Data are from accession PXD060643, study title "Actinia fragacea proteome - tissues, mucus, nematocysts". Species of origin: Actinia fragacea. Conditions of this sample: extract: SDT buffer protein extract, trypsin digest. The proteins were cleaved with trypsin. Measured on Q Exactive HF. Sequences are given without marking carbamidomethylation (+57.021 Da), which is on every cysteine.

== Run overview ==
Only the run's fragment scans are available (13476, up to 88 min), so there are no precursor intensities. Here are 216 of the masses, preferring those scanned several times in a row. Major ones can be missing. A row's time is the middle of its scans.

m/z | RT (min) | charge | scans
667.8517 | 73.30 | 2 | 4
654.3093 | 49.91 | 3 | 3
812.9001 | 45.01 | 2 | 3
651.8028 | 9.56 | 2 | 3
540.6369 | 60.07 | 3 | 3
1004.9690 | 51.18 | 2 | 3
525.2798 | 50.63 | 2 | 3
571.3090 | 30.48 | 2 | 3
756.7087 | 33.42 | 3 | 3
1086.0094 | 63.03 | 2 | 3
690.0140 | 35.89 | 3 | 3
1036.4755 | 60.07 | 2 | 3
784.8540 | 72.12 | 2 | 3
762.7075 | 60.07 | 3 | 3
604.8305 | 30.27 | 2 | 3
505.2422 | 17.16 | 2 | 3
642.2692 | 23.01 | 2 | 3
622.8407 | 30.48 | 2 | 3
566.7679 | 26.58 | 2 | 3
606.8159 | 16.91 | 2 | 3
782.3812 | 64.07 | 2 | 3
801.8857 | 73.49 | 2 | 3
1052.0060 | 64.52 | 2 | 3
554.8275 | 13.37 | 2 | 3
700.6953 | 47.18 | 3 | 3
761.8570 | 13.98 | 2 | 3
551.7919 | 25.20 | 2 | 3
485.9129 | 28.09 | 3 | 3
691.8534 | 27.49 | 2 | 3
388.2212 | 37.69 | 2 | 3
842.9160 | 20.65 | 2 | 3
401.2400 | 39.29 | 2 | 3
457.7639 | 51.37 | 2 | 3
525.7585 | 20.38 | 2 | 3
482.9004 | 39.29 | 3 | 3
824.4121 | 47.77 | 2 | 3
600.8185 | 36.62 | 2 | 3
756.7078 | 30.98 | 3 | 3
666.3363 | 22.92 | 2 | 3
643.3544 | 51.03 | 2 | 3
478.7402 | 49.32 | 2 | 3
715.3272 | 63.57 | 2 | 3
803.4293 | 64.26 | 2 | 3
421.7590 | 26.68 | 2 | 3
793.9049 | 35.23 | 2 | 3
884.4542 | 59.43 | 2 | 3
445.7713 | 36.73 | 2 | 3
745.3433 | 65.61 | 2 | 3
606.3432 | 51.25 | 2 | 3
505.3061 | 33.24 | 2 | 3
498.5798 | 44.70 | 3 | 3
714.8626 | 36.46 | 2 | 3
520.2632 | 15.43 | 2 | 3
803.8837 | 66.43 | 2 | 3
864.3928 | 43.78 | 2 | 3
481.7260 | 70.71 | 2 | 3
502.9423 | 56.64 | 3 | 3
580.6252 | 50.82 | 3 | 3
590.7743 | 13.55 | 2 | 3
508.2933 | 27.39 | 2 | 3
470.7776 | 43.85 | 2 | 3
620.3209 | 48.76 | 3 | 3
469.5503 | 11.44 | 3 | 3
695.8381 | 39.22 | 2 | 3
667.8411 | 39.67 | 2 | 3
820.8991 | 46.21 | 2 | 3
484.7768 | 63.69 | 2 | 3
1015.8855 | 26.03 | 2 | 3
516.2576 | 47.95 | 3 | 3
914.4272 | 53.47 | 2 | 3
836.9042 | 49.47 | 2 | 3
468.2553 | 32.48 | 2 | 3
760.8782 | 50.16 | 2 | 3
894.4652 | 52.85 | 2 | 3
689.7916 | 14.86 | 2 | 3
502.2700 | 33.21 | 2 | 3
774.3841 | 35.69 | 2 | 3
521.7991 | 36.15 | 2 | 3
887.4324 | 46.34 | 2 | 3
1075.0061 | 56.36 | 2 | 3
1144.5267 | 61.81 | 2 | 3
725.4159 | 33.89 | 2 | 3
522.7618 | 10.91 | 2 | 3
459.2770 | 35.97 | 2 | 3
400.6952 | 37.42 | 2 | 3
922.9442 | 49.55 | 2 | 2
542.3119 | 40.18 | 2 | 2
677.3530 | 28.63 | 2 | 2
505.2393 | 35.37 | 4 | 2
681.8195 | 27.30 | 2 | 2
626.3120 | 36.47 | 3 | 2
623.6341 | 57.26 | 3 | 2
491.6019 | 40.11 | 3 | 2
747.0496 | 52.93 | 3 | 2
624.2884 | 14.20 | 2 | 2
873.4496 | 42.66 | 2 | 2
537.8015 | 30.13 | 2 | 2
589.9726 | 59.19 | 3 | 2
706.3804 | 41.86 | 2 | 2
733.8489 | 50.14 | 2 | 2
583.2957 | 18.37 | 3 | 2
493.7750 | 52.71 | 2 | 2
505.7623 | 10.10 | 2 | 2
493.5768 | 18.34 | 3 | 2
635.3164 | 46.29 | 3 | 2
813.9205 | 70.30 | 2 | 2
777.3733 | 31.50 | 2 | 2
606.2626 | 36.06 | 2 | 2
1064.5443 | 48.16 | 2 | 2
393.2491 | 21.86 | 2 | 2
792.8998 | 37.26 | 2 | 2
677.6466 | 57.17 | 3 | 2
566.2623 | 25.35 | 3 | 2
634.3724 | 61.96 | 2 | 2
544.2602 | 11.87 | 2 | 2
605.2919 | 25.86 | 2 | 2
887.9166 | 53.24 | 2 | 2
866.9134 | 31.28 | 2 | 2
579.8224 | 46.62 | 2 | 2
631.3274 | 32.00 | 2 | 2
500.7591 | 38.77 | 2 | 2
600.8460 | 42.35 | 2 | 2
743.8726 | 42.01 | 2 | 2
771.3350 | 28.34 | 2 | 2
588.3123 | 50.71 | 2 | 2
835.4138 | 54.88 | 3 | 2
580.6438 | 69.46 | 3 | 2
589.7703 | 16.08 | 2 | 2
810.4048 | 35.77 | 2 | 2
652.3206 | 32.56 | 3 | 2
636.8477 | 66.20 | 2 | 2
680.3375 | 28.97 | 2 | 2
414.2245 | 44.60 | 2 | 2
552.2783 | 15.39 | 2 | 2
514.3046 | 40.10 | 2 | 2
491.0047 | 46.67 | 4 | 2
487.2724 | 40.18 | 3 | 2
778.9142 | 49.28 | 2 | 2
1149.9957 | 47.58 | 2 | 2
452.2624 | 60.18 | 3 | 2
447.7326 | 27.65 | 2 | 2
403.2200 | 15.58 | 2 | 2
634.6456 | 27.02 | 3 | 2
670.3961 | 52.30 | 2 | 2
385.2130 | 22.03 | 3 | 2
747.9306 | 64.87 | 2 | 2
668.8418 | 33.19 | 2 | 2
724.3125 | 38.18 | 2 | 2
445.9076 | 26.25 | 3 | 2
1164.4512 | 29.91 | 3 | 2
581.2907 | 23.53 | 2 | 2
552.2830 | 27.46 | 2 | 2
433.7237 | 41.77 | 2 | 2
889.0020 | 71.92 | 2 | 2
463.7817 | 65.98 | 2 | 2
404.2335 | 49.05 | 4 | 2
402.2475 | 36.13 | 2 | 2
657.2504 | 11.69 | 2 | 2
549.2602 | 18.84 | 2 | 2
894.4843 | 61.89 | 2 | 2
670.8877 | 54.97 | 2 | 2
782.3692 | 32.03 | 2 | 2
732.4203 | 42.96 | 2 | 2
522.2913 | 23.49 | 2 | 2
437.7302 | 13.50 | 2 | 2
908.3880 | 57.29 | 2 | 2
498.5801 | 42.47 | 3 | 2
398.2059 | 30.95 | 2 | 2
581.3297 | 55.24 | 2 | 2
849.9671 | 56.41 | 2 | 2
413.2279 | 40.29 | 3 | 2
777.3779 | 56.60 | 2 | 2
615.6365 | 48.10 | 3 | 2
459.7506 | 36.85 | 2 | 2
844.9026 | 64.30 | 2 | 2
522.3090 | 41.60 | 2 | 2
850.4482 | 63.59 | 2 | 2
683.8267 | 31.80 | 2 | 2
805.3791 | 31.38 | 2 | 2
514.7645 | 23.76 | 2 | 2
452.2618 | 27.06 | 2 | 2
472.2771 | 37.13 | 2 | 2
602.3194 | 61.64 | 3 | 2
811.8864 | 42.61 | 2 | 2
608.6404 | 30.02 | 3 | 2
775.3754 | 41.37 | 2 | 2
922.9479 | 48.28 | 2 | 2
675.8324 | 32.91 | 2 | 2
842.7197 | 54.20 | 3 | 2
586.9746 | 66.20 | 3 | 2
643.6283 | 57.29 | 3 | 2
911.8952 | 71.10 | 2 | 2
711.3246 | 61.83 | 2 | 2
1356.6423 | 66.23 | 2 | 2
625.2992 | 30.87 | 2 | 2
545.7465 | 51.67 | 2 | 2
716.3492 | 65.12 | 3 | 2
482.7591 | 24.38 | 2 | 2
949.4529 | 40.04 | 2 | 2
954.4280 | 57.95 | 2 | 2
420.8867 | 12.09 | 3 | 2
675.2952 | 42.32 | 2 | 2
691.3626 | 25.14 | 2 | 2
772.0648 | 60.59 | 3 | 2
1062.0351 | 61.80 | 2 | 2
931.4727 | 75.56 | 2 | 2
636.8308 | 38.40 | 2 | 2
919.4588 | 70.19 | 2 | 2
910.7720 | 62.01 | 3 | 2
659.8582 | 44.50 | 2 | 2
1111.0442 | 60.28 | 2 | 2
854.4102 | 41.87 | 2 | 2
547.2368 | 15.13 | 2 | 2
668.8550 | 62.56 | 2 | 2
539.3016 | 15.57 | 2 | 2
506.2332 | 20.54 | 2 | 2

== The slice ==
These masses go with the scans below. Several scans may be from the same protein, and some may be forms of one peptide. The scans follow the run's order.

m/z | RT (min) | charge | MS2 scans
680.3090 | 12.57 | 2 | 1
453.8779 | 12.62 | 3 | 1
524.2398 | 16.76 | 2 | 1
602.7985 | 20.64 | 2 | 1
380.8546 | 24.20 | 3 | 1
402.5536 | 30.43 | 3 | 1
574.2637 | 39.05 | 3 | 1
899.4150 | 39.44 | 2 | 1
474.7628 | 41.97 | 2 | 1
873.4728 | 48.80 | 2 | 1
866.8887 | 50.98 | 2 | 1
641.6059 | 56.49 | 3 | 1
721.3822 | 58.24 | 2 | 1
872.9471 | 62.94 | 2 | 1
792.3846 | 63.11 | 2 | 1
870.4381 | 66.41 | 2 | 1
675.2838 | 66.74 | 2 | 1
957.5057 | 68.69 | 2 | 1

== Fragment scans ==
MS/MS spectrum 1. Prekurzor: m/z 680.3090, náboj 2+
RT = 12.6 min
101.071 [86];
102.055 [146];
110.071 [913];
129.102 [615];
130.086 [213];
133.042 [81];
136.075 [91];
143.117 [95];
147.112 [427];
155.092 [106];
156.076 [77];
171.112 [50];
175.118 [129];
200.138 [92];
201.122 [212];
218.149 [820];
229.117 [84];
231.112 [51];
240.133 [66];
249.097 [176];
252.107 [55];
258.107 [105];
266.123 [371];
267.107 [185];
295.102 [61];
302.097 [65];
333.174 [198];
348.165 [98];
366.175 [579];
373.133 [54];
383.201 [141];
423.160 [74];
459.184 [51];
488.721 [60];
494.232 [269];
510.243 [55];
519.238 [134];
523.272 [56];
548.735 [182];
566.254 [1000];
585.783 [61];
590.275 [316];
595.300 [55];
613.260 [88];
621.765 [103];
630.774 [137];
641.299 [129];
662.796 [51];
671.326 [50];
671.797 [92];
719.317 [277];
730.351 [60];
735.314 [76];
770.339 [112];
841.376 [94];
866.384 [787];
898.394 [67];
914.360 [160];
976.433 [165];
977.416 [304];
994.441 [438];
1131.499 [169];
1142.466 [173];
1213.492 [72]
First choice: VEHQFEAGEDAK [secure]
Fragment assignments: 101.071 immonium Q; 102.055 immonium E; 110.071 immonium H; 129.102 y1-H2O; 130.086 y1-NH3; 147.112 y1; 200.138 y2-H2O; 201.122 a2; 218.149 y2; 229.117 b2; 249.097 internal EH-H2O; 258.107 internal EAG; 266.123 internal HQ; 267.107 internal EH; 302.097 internal GED; 333.174 y3; 348.165 b3-H2O; 366.175 b3; 373.133 internal AGED; 488.721 y9-H2O++; 494.232 b4; 519.238 y5; 566.254 y10++; 590.275 y6; 621.765 y11-H2O++; 630.774 y11++; 641.299 b5; 671.797 precursor-NH3++; 719.317 y7; 770.339 b6; 841.376 b7; 866.384 y8; 898.394 b8; 976.433 y9-H2O; 977.416 y9-NH3; 994.441 y9; 1131.499 y10; 1142.466 b10

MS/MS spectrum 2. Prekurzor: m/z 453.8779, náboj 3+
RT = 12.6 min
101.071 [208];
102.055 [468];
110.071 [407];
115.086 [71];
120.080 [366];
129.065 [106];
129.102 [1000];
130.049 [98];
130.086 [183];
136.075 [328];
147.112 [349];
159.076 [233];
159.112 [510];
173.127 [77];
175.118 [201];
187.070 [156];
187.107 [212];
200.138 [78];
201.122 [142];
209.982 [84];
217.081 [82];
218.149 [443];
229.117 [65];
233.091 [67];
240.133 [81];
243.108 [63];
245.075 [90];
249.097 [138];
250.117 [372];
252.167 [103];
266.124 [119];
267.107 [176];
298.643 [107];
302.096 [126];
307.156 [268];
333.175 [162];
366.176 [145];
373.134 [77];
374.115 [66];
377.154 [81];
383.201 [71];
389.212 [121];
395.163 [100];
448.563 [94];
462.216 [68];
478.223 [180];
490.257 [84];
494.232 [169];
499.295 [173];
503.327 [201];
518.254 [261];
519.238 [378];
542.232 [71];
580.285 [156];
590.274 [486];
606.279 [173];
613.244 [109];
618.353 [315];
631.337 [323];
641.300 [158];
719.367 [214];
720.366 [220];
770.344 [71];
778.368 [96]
Same neutral mass as scan 1, in a different charge state and at about the same time. Recurring here: scan 1's b4, b5, b6, y1, y2, y3, y5 and y6.
First choice: VEHQFEAGEDAK [secure]
Fragment assignments: 101.071 immonium Q; 102.055 immonium E; 110.071 immonium H; 120.080 immonium F; 129.102 y1-H2O; 130.086 y1-NH3; 147.112 y1; 200.138 y2-H2O; 201.122 a2; 218.149 y2; 229.117 b2; 302.096 internal GED; 333.175 y3; 366.176 b3; 373.134 internal AGED; 377.154 internal EHQ-H2O; 395.163 internal EHQ; 462.216 y4; 494.232 b4; 519.238 y5; 542.232 internal EHQF; 590.274 y6; 641.300 b5; 770.344 b6

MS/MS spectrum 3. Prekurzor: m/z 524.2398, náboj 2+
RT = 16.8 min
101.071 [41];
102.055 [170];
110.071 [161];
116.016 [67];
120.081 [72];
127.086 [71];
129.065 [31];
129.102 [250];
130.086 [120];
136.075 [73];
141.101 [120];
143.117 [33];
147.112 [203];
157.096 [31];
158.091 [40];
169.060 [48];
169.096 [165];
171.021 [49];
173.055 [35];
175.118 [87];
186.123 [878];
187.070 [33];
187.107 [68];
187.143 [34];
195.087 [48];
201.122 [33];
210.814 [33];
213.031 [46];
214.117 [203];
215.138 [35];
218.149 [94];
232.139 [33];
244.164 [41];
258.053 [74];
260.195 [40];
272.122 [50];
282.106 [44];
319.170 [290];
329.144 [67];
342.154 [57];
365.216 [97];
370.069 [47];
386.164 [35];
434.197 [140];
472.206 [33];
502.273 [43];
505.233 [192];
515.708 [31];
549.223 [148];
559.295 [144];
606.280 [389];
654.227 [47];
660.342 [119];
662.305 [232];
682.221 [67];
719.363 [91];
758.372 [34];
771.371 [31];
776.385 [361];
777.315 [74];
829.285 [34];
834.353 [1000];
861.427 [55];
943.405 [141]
First choice: NVGDIDDSGR [secure]
Fragment assignments: 129.102 internal VG-CO; 157.096 internal VG; 158.091 y1-NH3; 173.055 internal GD; 175.118 y1; 186.123 a2; 214.117 b2; 232.139 y2; 272.122 internal VGD; 319.170 y3; 386.164 b4; 434.197 y4; 549.223 y5; 662.305 y6; 834.353 y8

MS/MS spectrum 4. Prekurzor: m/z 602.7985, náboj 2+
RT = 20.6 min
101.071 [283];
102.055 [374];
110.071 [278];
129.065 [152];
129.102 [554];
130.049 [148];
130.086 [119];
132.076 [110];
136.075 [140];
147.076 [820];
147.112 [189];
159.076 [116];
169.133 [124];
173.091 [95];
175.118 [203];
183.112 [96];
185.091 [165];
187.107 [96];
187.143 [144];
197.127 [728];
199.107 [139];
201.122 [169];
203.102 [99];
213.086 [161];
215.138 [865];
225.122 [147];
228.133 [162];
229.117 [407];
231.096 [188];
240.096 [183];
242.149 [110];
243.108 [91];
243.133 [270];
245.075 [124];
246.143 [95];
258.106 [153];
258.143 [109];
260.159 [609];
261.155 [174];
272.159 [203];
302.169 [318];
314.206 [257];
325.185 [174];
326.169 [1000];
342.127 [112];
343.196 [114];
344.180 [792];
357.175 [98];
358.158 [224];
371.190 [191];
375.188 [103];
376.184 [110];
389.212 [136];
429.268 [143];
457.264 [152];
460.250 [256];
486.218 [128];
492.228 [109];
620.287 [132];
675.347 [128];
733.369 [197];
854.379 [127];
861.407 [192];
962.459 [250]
First choice: ELTGEDVAGAGGK isolated at M+1 [secure]
Fragment assignments: 102.055 a1; 129.102 y1-H2O; 130.086 y1-NH3; 147.112 y1; 187.107 y2-NH3; 215.138 a2; 225.122 b2-H2O; 228.133 internal VAG; 243.108 internal GAGG; 243.133 b2; 261.155 y3; 272.159 internal LTG; 326.169 b3-H2O; 344.180 b3; 389.212 y5; 460.250 y6; 854.379 b9-H2O

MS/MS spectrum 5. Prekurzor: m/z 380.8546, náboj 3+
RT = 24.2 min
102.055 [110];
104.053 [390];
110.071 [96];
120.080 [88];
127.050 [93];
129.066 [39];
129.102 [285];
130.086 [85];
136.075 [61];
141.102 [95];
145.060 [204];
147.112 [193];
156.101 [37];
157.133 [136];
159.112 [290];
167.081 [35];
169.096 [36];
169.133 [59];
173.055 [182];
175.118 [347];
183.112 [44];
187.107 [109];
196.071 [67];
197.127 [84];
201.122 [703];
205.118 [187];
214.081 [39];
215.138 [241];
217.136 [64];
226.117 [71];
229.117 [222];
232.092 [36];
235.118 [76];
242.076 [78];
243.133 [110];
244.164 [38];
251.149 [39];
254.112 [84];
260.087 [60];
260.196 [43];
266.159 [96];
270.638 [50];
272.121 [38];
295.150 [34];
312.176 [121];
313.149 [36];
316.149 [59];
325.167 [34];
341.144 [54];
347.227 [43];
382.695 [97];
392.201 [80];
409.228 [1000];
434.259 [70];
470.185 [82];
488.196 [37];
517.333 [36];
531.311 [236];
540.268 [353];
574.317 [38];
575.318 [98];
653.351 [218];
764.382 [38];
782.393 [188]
First choice: DGSVEIMPHR [secure]
Fragment assignments: 102.055 immonium E; 104.053 immonium M; 110.071 immonium H; 145.060 a2; 159.112 internal SV-CO; 169.096 internal SV-H2O; 173.055 b2; 175.118 y1; 187.107 internal SV; 201.122 internal VE-CO; 205.118 y3++; 215.138 internal EI-CO; 229.117 internal VE; 232.092 a3; 235.118 internal PH; 242.076 b3-H2O; 243.133 internal EI; 260.087 b3; 270.638 y4++; 295.150 y2-NH3; 312.176 y2; 316.149 internal SVE; 341.144 b4-H2O; 382.695 y6-H2O++; 392.201 y3-NH3; 409.228 y3; 470.185 b5-H2O; 488.196 b5; 540.268 y4; 653.351 y5; 764.382 y6-H2O; 782.393 y6

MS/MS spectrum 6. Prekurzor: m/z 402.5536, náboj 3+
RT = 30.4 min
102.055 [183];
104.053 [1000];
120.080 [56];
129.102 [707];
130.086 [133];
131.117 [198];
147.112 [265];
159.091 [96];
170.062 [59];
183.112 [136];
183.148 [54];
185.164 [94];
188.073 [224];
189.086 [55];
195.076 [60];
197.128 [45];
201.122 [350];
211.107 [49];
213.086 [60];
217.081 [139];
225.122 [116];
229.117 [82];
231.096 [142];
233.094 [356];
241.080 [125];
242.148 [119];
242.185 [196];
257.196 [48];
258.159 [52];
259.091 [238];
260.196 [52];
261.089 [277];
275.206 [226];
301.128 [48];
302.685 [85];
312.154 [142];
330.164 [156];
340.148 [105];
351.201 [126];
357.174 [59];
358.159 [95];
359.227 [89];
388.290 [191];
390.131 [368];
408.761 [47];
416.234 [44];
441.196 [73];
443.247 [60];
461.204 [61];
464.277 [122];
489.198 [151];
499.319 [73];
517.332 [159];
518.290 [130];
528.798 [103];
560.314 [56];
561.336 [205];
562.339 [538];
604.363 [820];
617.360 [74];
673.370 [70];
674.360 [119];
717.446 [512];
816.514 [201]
First choice: MEEVLSELKK [secure]
Fragment assignments: 102.055 immonium E; 104.053 immonium M; 129.102 y1-H2O; 130.086 y1-NH3; 147.112 y1; 183.112 internal LS-H2O; 189.086 internal SE-CO; 201.122 internal LS; 211.107 internal EV-H2O; 217.081 internal SE; 229.117 internal EV; 231.096 internal EE-CO; 233.094 a2; 241.080 internal EE-H2O; 242.185 internal LK; 257.196 y2-H2O; 259.091 internal EE; 261.089 b2; 275.206 y2; 302.685 y5++; 312.154 internal LSE-H2O; 330.164 internal LSE; 340.148 internal EEV-H2O; 358.159 internal EEV; 359.227 y6++; 388.290 y3; 390.131 b3; 408.761 y7++; 443.247 internal LSEL; 461.204 a4; 464.277 y8-H2O++; 489.198 b4; 499.319 y4-H2O; 517.332 y4; 528.798 y9-H2O++; 604.363 y5; 717.446 y6; 816.514 y7

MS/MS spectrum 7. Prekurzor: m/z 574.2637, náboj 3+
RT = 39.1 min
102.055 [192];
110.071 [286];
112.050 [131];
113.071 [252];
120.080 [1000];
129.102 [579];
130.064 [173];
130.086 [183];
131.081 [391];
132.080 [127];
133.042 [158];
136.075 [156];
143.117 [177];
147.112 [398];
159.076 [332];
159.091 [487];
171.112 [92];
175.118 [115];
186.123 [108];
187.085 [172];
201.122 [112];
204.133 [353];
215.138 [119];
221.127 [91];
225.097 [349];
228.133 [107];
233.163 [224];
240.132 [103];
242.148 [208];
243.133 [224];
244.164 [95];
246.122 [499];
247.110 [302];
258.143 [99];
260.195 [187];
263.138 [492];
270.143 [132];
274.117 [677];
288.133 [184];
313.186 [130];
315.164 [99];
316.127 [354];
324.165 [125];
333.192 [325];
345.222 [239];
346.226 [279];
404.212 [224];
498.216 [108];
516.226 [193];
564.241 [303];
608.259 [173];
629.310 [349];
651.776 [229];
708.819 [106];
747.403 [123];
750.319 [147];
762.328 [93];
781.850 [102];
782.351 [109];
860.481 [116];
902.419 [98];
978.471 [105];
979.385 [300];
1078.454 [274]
First choice: GTFISHVNDWCAEGK [secure]
Fragment assignments: 102.055 immonium E; 110.071 immonium H; 120.080 immonium F; 129.102 y1-H2O; 130.086 y1-NH3; 131.081 a2; 133.042 immonium C(cam); 147.112 y1; 159.076 b2; 159.091 immonium W; 186.123 y2-H2O; 201.122 internal IS; 204.133 y2; 225.097 internal SH; 288.133 b3-H2O; 315.164 y3-H2O; 324.165 internal SHV; 404.212 y4; 564.241 y5; 608.259 y10++; 651.776 y11++; 750.319 y6; 781.850 y13++; 782.351 y13++ M+1; 979.385 y8; 1078.454 y9

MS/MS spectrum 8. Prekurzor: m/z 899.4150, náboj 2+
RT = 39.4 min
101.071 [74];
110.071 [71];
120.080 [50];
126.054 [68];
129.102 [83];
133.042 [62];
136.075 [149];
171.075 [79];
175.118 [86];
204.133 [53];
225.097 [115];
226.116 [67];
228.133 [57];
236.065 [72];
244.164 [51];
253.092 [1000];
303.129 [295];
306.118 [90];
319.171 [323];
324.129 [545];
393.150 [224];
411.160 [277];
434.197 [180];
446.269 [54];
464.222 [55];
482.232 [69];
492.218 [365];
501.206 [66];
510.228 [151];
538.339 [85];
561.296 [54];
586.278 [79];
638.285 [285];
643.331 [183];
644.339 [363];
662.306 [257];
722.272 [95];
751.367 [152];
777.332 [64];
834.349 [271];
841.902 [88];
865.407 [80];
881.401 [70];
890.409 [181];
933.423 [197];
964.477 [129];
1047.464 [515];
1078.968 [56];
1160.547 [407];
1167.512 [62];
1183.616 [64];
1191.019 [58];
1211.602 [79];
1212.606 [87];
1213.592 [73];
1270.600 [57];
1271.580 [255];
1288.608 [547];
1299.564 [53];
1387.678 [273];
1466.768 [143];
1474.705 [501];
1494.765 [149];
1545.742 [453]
Compared with scan 3, this peptide measures about 750.35 Da heavier. Shared peaks include that scan's y1, y3, y4, y6 and y8. Shifted by that mass: scan 3's b2 to 964.477 (b9 here).
First choice: DHASVQLNVGDIDDSGR [probable]
Fragment assignments: 101.071 immonium Q; 110.071 immonium H; 175.118 y1; 225.097 a2; 228.133 internal VQ; 253.092 b2; 306.118 b3-H2O; 319.171 y3; 324.129 b3; 393.150 b4-H2O; 411.160 b4; 434.197 y4; 482.232 a5; 492.218 b5-H2O; 510.228 b5; 638.285 b6; 662.306 y6; 751.367 b7; 777.332 y7; 834.349 y8; 841.902 y16++; 865.407 b8; 890.409 precursor-H2O++; 933.423 y9; 964.477 b9; 1047.464 y10; 1160.547 y11; 1270.600 y12-H2O; 1271.580 y12-NH3; 1288.608 y12; 1387.678 y13; 1474.705 y14; 1545.742 y15

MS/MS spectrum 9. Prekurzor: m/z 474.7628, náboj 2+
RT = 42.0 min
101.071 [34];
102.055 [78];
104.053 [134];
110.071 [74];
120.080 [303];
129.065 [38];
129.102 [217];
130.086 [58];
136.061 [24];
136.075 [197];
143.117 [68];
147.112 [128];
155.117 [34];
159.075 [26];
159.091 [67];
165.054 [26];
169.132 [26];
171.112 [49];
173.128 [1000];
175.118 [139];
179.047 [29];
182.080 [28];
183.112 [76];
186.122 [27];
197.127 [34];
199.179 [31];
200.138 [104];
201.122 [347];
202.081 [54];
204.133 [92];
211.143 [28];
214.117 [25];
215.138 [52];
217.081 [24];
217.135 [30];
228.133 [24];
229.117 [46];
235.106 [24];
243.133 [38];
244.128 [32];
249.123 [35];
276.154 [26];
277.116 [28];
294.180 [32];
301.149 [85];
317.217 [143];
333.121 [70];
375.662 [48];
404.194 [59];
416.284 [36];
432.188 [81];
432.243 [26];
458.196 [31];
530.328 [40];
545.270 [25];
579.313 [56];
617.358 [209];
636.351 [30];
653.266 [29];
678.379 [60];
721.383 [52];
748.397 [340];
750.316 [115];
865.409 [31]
First choice: SLMSNVLGK [secure]
Fragment assignments: 104.053 immonium M; 129.102 y1-H2O; 130.086 y1-NH3; 143.117 internal LG-CO; 147.112 y1; 171.112 internal LG; 173.128 a2; 183.112 b2-H2O; 186.122 y2-H2O; 201.122 b2; 202.081 internal SN; 204.133 y2; 214.117 internal NV; 301.149 internal SNV; 317.217 y3; 333.121 internal MSN; 416.284 y4; 432.188 internal MSNV; 530.328 y5; 617.358 y6; 748.397 y7

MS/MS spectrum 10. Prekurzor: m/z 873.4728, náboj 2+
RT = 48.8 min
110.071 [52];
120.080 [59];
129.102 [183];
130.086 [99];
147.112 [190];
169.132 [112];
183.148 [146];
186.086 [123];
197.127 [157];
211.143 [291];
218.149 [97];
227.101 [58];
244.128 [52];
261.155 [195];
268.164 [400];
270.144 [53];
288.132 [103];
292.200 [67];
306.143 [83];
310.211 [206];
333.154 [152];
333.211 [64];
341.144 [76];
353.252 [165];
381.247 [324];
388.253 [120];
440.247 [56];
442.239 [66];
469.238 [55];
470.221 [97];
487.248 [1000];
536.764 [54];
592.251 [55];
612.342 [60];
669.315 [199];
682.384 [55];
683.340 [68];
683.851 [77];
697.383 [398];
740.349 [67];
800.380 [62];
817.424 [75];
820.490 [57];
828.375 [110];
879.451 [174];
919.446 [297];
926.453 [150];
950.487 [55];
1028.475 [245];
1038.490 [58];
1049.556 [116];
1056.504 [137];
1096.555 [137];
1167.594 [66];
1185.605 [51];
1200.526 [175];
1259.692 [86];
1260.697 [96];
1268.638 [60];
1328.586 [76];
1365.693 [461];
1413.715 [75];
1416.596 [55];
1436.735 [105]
First choice: LPVAPTAGIGGDPIPENK [secure]
Fragment assignments: 129.102 y1-H2O; 130.086 y1-NH3; 147.112 y1; 169.132 internal PV-CO; 183.148 a2; 197.127 internal PV; 211.143 b2; 227.101 internal PE; 244.128 y2-NH3; 261.155 y2; 268.164 internal PVA; 270.144 internal APT; 292.200 b3-H2O; 310.211 b3; 341.144 internal PEN; 353.252 a4; 381.247 b4; 440.247 internal PTAGI; 469.238 y4-H2O; 470.221 y4-NH3; 487.248 y4; 697.383 y6; 820.490 b9; 926.453 y9; 1049.556 b12; 1096.555 y11; 1167.594 y12; 1259.692 b14; 1260.697 b14 M+1; 1268.638 y13; 1365.693 y14; 1436.735 y15

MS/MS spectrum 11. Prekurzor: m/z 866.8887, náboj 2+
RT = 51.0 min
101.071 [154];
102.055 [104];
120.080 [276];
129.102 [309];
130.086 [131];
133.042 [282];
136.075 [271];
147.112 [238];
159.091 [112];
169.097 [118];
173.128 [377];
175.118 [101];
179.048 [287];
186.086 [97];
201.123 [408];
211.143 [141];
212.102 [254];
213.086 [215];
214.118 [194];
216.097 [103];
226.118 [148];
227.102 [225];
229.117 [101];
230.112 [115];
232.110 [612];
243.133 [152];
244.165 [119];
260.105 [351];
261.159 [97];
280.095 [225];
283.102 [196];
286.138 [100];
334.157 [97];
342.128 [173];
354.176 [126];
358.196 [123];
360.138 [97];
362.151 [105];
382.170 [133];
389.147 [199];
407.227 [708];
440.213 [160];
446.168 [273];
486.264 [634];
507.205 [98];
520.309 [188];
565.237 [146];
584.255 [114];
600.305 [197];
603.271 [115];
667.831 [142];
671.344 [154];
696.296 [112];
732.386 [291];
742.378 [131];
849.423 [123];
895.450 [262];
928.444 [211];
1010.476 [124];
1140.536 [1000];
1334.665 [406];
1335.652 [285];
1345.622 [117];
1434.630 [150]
First choice: CVEGFPDWAANPGNAK [secure]
Fragment assignments: 102.055 immonium E; 120.080 immonium F; 129.102 y1-H2O; 130.086 y1-NH3; 133.042 a1; 147.112 y1; 159.091 immonium W; 201.123 y2-NH3; 232.110 a2; 260.105 b2; 286.138 internal VEG; 354.176 internal AANP; 389.147 b3; 446.168 b4; 486.264 y5; 600.305 y6; 671.344 y7; 742.378 y8; 1140.536 y11

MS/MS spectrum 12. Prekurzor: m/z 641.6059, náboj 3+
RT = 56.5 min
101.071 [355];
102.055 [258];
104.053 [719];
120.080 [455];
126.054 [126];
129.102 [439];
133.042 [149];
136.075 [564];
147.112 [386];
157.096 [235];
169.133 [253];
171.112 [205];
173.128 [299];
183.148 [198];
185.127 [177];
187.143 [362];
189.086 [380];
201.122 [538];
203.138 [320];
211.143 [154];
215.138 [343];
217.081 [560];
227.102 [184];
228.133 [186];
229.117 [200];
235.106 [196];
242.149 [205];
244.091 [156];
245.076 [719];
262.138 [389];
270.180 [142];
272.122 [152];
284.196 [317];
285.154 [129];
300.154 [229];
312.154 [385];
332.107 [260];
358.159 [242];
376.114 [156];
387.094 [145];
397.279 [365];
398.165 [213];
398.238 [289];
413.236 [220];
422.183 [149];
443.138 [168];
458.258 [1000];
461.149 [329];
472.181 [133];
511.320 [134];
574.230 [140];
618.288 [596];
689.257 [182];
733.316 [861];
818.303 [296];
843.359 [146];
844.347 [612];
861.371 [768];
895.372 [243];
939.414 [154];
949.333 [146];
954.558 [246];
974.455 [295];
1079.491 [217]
First choice: no peptide assigned

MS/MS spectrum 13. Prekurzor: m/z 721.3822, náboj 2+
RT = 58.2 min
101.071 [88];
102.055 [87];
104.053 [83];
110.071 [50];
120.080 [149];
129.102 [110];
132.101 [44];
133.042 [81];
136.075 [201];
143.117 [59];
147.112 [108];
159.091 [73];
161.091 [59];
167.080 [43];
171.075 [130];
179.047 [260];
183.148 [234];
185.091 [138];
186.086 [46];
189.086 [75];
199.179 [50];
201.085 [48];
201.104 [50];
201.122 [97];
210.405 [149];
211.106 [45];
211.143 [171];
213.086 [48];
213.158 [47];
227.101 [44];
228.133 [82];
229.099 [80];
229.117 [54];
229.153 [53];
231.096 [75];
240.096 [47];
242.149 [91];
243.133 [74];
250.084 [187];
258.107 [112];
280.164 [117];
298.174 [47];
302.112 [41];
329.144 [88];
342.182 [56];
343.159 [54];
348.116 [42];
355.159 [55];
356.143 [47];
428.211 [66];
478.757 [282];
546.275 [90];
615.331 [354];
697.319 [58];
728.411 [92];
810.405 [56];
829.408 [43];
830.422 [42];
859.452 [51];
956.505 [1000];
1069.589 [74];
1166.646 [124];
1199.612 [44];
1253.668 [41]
First choice: TSSPLPMLPEELK [secure]
Fragment assignments: 102.055 immonium E; 104.053 immonium M; 129.102 y1-H2O; 147.112 y1; 161.091 a2; 171.075 b2-H2O; 189.086 b2; 258.107 b3-H2O; 280.164 internal SPL-H2O; 298.174 internal SPL; 342.182 internal LPM; 355.159 b4-H2O; 356.143 internal PEE; 478.757 y8++; 615.331 y5; 697.319 internal PMLPEE; 728.411 y6; 859.452 y7; 956.505 y8; 1069.589 y9; 1166.646 y10; 1253.668 y11

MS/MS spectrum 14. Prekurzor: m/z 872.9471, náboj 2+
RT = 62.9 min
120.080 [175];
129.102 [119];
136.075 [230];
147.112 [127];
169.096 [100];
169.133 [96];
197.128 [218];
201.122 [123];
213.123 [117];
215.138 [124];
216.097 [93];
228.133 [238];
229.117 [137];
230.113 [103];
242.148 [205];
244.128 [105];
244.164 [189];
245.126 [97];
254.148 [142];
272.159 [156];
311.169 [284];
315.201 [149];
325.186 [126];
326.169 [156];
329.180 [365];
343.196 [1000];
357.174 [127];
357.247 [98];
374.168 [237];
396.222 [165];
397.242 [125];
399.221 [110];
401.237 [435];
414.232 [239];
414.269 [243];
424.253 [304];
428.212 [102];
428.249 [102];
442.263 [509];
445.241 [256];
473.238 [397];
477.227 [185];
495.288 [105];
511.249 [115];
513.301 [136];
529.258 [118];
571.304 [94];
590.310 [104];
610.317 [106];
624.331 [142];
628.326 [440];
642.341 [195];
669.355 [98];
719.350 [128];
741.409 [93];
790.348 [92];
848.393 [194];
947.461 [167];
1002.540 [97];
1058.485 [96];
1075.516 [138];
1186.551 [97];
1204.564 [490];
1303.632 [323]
First choice: INTLVEQVEELGSEGK [probable]
Fragment assignments: 129.102 y1-H2O; 147.112 y1; 228.133 b2; 311.169 b3-H2O; 329.180 b3; 357.174 internal VEQ; 414.269 a4; 424.253 b4-H2O; 428.249 internal NTLV; 442.263 b4; 477.227 y5; 529.258 y10-H2O++; 590.310 y6; 719.350 y7; 848.393 y8; 947.461 y9; 1058.485 y10-NH3; 1075.516 y10; 1186.551 y11-H2O; 1204.564 y11; 1303.632 y12

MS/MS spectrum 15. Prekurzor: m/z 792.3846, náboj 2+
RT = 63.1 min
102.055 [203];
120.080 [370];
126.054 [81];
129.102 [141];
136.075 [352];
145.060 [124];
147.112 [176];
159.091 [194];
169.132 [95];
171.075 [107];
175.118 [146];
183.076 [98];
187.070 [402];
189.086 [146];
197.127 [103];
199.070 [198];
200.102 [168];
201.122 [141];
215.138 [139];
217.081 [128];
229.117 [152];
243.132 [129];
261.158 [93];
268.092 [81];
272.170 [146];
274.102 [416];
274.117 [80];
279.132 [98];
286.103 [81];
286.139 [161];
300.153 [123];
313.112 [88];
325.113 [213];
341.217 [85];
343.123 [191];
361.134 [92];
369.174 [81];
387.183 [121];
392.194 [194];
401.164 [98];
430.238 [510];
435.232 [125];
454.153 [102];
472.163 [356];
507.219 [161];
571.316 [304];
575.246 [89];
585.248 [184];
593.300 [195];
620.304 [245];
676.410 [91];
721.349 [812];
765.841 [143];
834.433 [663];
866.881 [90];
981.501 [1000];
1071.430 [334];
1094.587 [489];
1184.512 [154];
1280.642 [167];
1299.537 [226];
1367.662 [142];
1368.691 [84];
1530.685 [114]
First choice: ESSGELFITLDNMK [secure]
Fragment assignments: 102.055 a1; 120.080 immonium F; 129.102 y1-H2O; 145.060 internal SG; 147.112 y1; 187.070 internal GE; 189.086 a2; 197.127 internal IT-H2O; 199.070 b2-H2O; 201.122 internal LD-CO; 215.138 internal IT; 217.081 b2; 229.117 internal LD; 243.132 internal EL; 261.158 internal LF; 274.102 internal SGE; 286.103 b3-H2O; 300.153 internal GEL; 343.123 b4-H2O; 361.134 b4; 387.183 internal SGEL; 392.194 y3; 472.163 b5-H2O; 507.219 y4; 585.248 b6-H2O; 620.304 y5; 721.349 y6; 834.433 y7; 981.501 y8; 1094.587 y9; 1280.642 y11

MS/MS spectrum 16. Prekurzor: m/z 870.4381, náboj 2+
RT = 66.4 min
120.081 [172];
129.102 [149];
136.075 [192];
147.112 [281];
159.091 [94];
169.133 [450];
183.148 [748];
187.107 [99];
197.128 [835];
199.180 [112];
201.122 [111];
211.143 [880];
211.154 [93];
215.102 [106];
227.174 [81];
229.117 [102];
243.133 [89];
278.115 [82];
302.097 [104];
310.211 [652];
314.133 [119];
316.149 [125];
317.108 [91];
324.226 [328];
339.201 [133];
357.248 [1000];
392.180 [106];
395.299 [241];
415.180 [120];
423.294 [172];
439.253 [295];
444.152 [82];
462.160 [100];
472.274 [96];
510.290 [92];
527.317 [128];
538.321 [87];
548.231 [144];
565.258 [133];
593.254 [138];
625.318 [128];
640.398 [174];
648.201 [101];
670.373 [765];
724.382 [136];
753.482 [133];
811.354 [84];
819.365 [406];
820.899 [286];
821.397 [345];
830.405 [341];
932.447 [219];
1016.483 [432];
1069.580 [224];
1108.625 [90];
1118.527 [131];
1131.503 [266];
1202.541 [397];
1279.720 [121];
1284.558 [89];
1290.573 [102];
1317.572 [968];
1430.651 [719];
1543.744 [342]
First choice: VPLIDADWCPTDPLK [secure]
Fragment assignments: 129.102 y1-H2O; 147.112 y1; 159.091 immonium W; 169.133 a2; 183.148 internal PL-CO; 197.128 b2; 199.180 internal LI-CO; 201.122 internal ID-CO; 211.143 internal PL; 227.174 internal LI; 229.117 internal ID; 302.097 internal DAD; 310.211 b3; 314.133 internal PTD; 324.226 internal PLI; 357.248 y3; 395.299 a4; 415.180 internal IDAD; 423.294 b4; 439.253 internal PLID; 472.274 y4; 510.290 internal PLIDA; 538.321 b5; 625.318 internal PLIDAD; 670.373 y6; 724.382 b7; 820.899 y14++; 821.397 y14++ M+1; 830.405 y7; 1016.483 y8; 1131.503 y9; 1202.541 y10; 1317.572 y11; 1430.651 y12; 1543.744 y13

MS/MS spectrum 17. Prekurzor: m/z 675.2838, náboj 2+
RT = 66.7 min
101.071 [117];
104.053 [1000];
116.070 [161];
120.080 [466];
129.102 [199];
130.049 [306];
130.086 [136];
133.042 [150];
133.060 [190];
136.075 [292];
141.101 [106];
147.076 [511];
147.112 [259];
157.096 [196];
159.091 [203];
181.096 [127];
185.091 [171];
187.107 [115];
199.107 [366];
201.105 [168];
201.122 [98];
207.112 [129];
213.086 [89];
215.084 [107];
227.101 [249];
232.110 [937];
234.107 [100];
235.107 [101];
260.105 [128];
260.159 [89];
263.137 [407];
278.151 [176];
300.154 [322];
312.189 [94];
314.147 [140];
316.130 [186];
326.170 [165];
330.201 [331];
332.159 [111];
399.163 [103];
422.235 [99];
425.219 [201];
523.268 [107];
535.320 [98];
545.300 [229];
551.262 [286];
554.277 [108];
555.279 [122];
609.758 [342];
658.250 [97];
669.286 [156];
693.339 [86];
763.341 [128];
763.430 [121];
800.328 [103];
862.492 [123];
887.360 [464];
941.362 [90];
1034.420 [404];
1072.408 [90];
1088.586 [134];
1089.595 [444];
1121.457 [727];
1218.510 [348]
First choice: MPSFSMEDFMK [secure]
Fragment assignments: 104.053 immonium M; 120.080 immonium F; 129.102 y1-H2O; 130.086 y1-NH3; 147.112 y1; 201.105 a2; 278.151 y2; 314.147 internal PSF-H2O; 316.130 b3; 332.159 internal PSF; 425.219 y3; 609.758 y10++; 669.286 y5; 800.328 y6; 887.360 y7; 1034.420 y8; 1072.408 b9; 1121.457 y9; 1218.510 y10

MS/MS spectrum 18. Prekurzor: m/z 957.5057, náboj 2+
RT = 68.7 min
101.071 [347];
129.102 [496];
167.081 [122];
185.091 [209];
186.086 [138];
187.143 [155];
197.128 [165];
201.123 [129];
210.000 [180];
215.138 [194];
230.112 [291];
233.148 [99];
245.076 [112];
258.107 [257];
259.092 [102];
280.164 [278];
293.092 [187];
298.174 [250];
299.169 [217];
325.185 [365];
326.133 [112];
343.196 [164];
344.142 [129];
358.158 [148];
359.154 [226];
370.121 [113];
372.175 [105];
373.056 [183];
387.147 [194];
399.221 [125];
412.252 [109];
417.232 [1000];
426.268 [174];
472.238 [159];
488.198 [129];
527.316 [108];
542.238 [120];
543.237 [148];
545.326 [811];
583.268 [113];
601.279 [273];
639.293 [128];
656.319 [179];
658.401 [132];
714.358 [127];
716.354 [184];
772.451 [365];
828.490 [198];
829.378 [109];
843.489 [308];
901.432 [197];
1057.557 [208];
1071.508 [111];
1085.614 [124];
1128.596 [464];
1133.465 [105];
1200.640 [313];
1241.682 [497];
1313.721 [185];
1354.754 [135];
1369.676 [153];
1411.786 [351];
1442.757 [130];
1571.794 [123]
First choice: LTQEELDELANLKPSLT [secure]
Fragment assignments: 101.071 immonium Q; 167.081 internal PS-H2O; 185.091 internal PS; 186.086 internal AN; 187.143 a2; 197.128 b2-H2O; 201.123 internal SL; 215.138 b2; 230.112 internal TQ; 233.148 y2; 245.076 internal DE; 258.107 internal QE; 259.092 internal EE; 280.164 internal PSL-H2O; 298.174 internal PSL; 299.169 internal LAN; 325.185 b3-H2O; 343.196 b3; 358.158 internal ELD; 359.154 internal TQE; 372.175 internal EEL; 387.147 internal QEE; 399.221 y4-H2O; 412.252 internal LANL; 417.232 y4; 426.268 internal LKPS; 472.238 b4; 488.198 internal TQEE; 527.316 y5-H2O; 545.326 y5; 583.268 b5-H2O; 601.279 b5; 714.358 b6; 772.451 y7; 843.489 y8; 1071.508 b9; 1085.614 y10; 1200.640 y11; 1313.721 y12; 1369.676 b12; 1442.757 y13; 1571.794 y14

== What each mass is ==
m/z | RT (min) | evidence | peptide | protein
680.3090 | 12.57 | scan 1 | VEHQFEAGEDAK | Alpha-mannosidase (A0A6P8H8G1)
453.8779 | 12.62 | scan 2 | VEHQFEAGEDAK | Alpha-mannosidase (A0A6P8H8G1)
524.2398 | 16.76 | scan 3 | NVGDIDDSGR | 40S ribosomal protein S21 (A0A6P8HPF4)
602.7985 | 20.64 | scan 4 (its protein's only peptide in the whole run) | ELTGEDVAGAGGK isolated at M+1 | Bifunctional glutamate/proline--tRNA ligase (A0A6P8IBH0) (rests on one peptide)
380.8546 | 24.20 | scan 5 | DGSVEIMPHR | Alpha-mannosidase (A0A6P8H8G1)
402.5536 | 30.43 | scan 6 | MEEVLSELKK | Malate dehydrogenase (A0A6P8H4G2)
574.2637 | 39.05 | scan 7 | GTFISHVNDWCAEGK | Uncharacterized protein LOC116308215 (A0A6P8J463)
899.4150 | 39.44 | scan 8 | DHASVQLNVGDIDDSGR | 40S ribosomal protein S21 (A0A6P8HPF4)
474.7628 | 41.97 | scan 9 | SLMSNVLGK | Alpha-mannosidase (A0A6P8H8G1)
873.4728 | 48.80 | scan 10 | LPVAPTAGIGGDPIPENK | EF-hand domain-containing protein 1-like (A0A6P8HRE0)
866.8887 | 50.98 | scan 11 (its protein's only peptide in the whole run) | CVEGFPDWAANPGNAK | Endoglycoceramidase-like (A0A6P8HZA8) (rests on one peptide)
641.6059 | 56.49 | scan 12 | no label | -
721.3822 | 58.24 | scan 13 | TSSPLPMLPEELK | Dynein heavy chain 6, axonemal-like (A0A6P8I5N4)
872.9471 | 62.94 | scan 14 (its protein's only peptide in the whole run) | INTLVEQVEELGSEGK | Luc7-like protein 3 isoform X1 (A0A6P8J1T6) (rests on one peptide)
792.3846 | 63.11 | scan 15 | ESSGELFITLDNMK | Uncharacterized protein LOC116308215 (A0A6P8J463)
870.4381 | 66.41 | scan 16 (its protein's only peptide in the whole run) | VPLIDADWCPTDPLK | Nucleoporin Nup37 (A0A6P8HWN9) (rests on one peptide)
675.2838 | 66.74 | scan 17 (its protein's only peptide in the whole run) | MPSFSMEDFMK | ADP-ribosylation factor-like protein 2-binding protein (A0A6P8H9U3) (rests on one peptide)
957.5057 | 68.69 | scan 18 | LTQEELDELANLKPSLT | EF-hand domain-containing protein 1-like (A0A6P8HRE0)

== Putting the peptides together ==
- Scans 1, 2, 5 and 9: 3 peptides of Alpha-mannosidase (LOC116289045, A0A6P8H8G1, Actinia tenebrosa). These scans cover residues 443-451, 793-802 and 906-917 of its 1006 residues.
- Scans 3 and 8: 2 peptides of 40S ribosomal protein S21 (LOC116293629, A0A6P8HPF4, Actinia tenebrosa). These scans cover residues 28-44 of its 84 residues.
- Scans 7 and 15: 2 peptides of Uncharacterized protein LOC116308215 (LOC116308215, A0A6P8J463, Actinia tenebrosa). These scans cover residues 404-418 and 444-457 of its 579 residues.
- Scans 10 and 18: 2 peptides of EF-hand domain-containing protein 1-like (LOC116292135, A0A6P8HRE0, Actinia tenebrosa). These scans cover residues 33-67 of its 567 residues.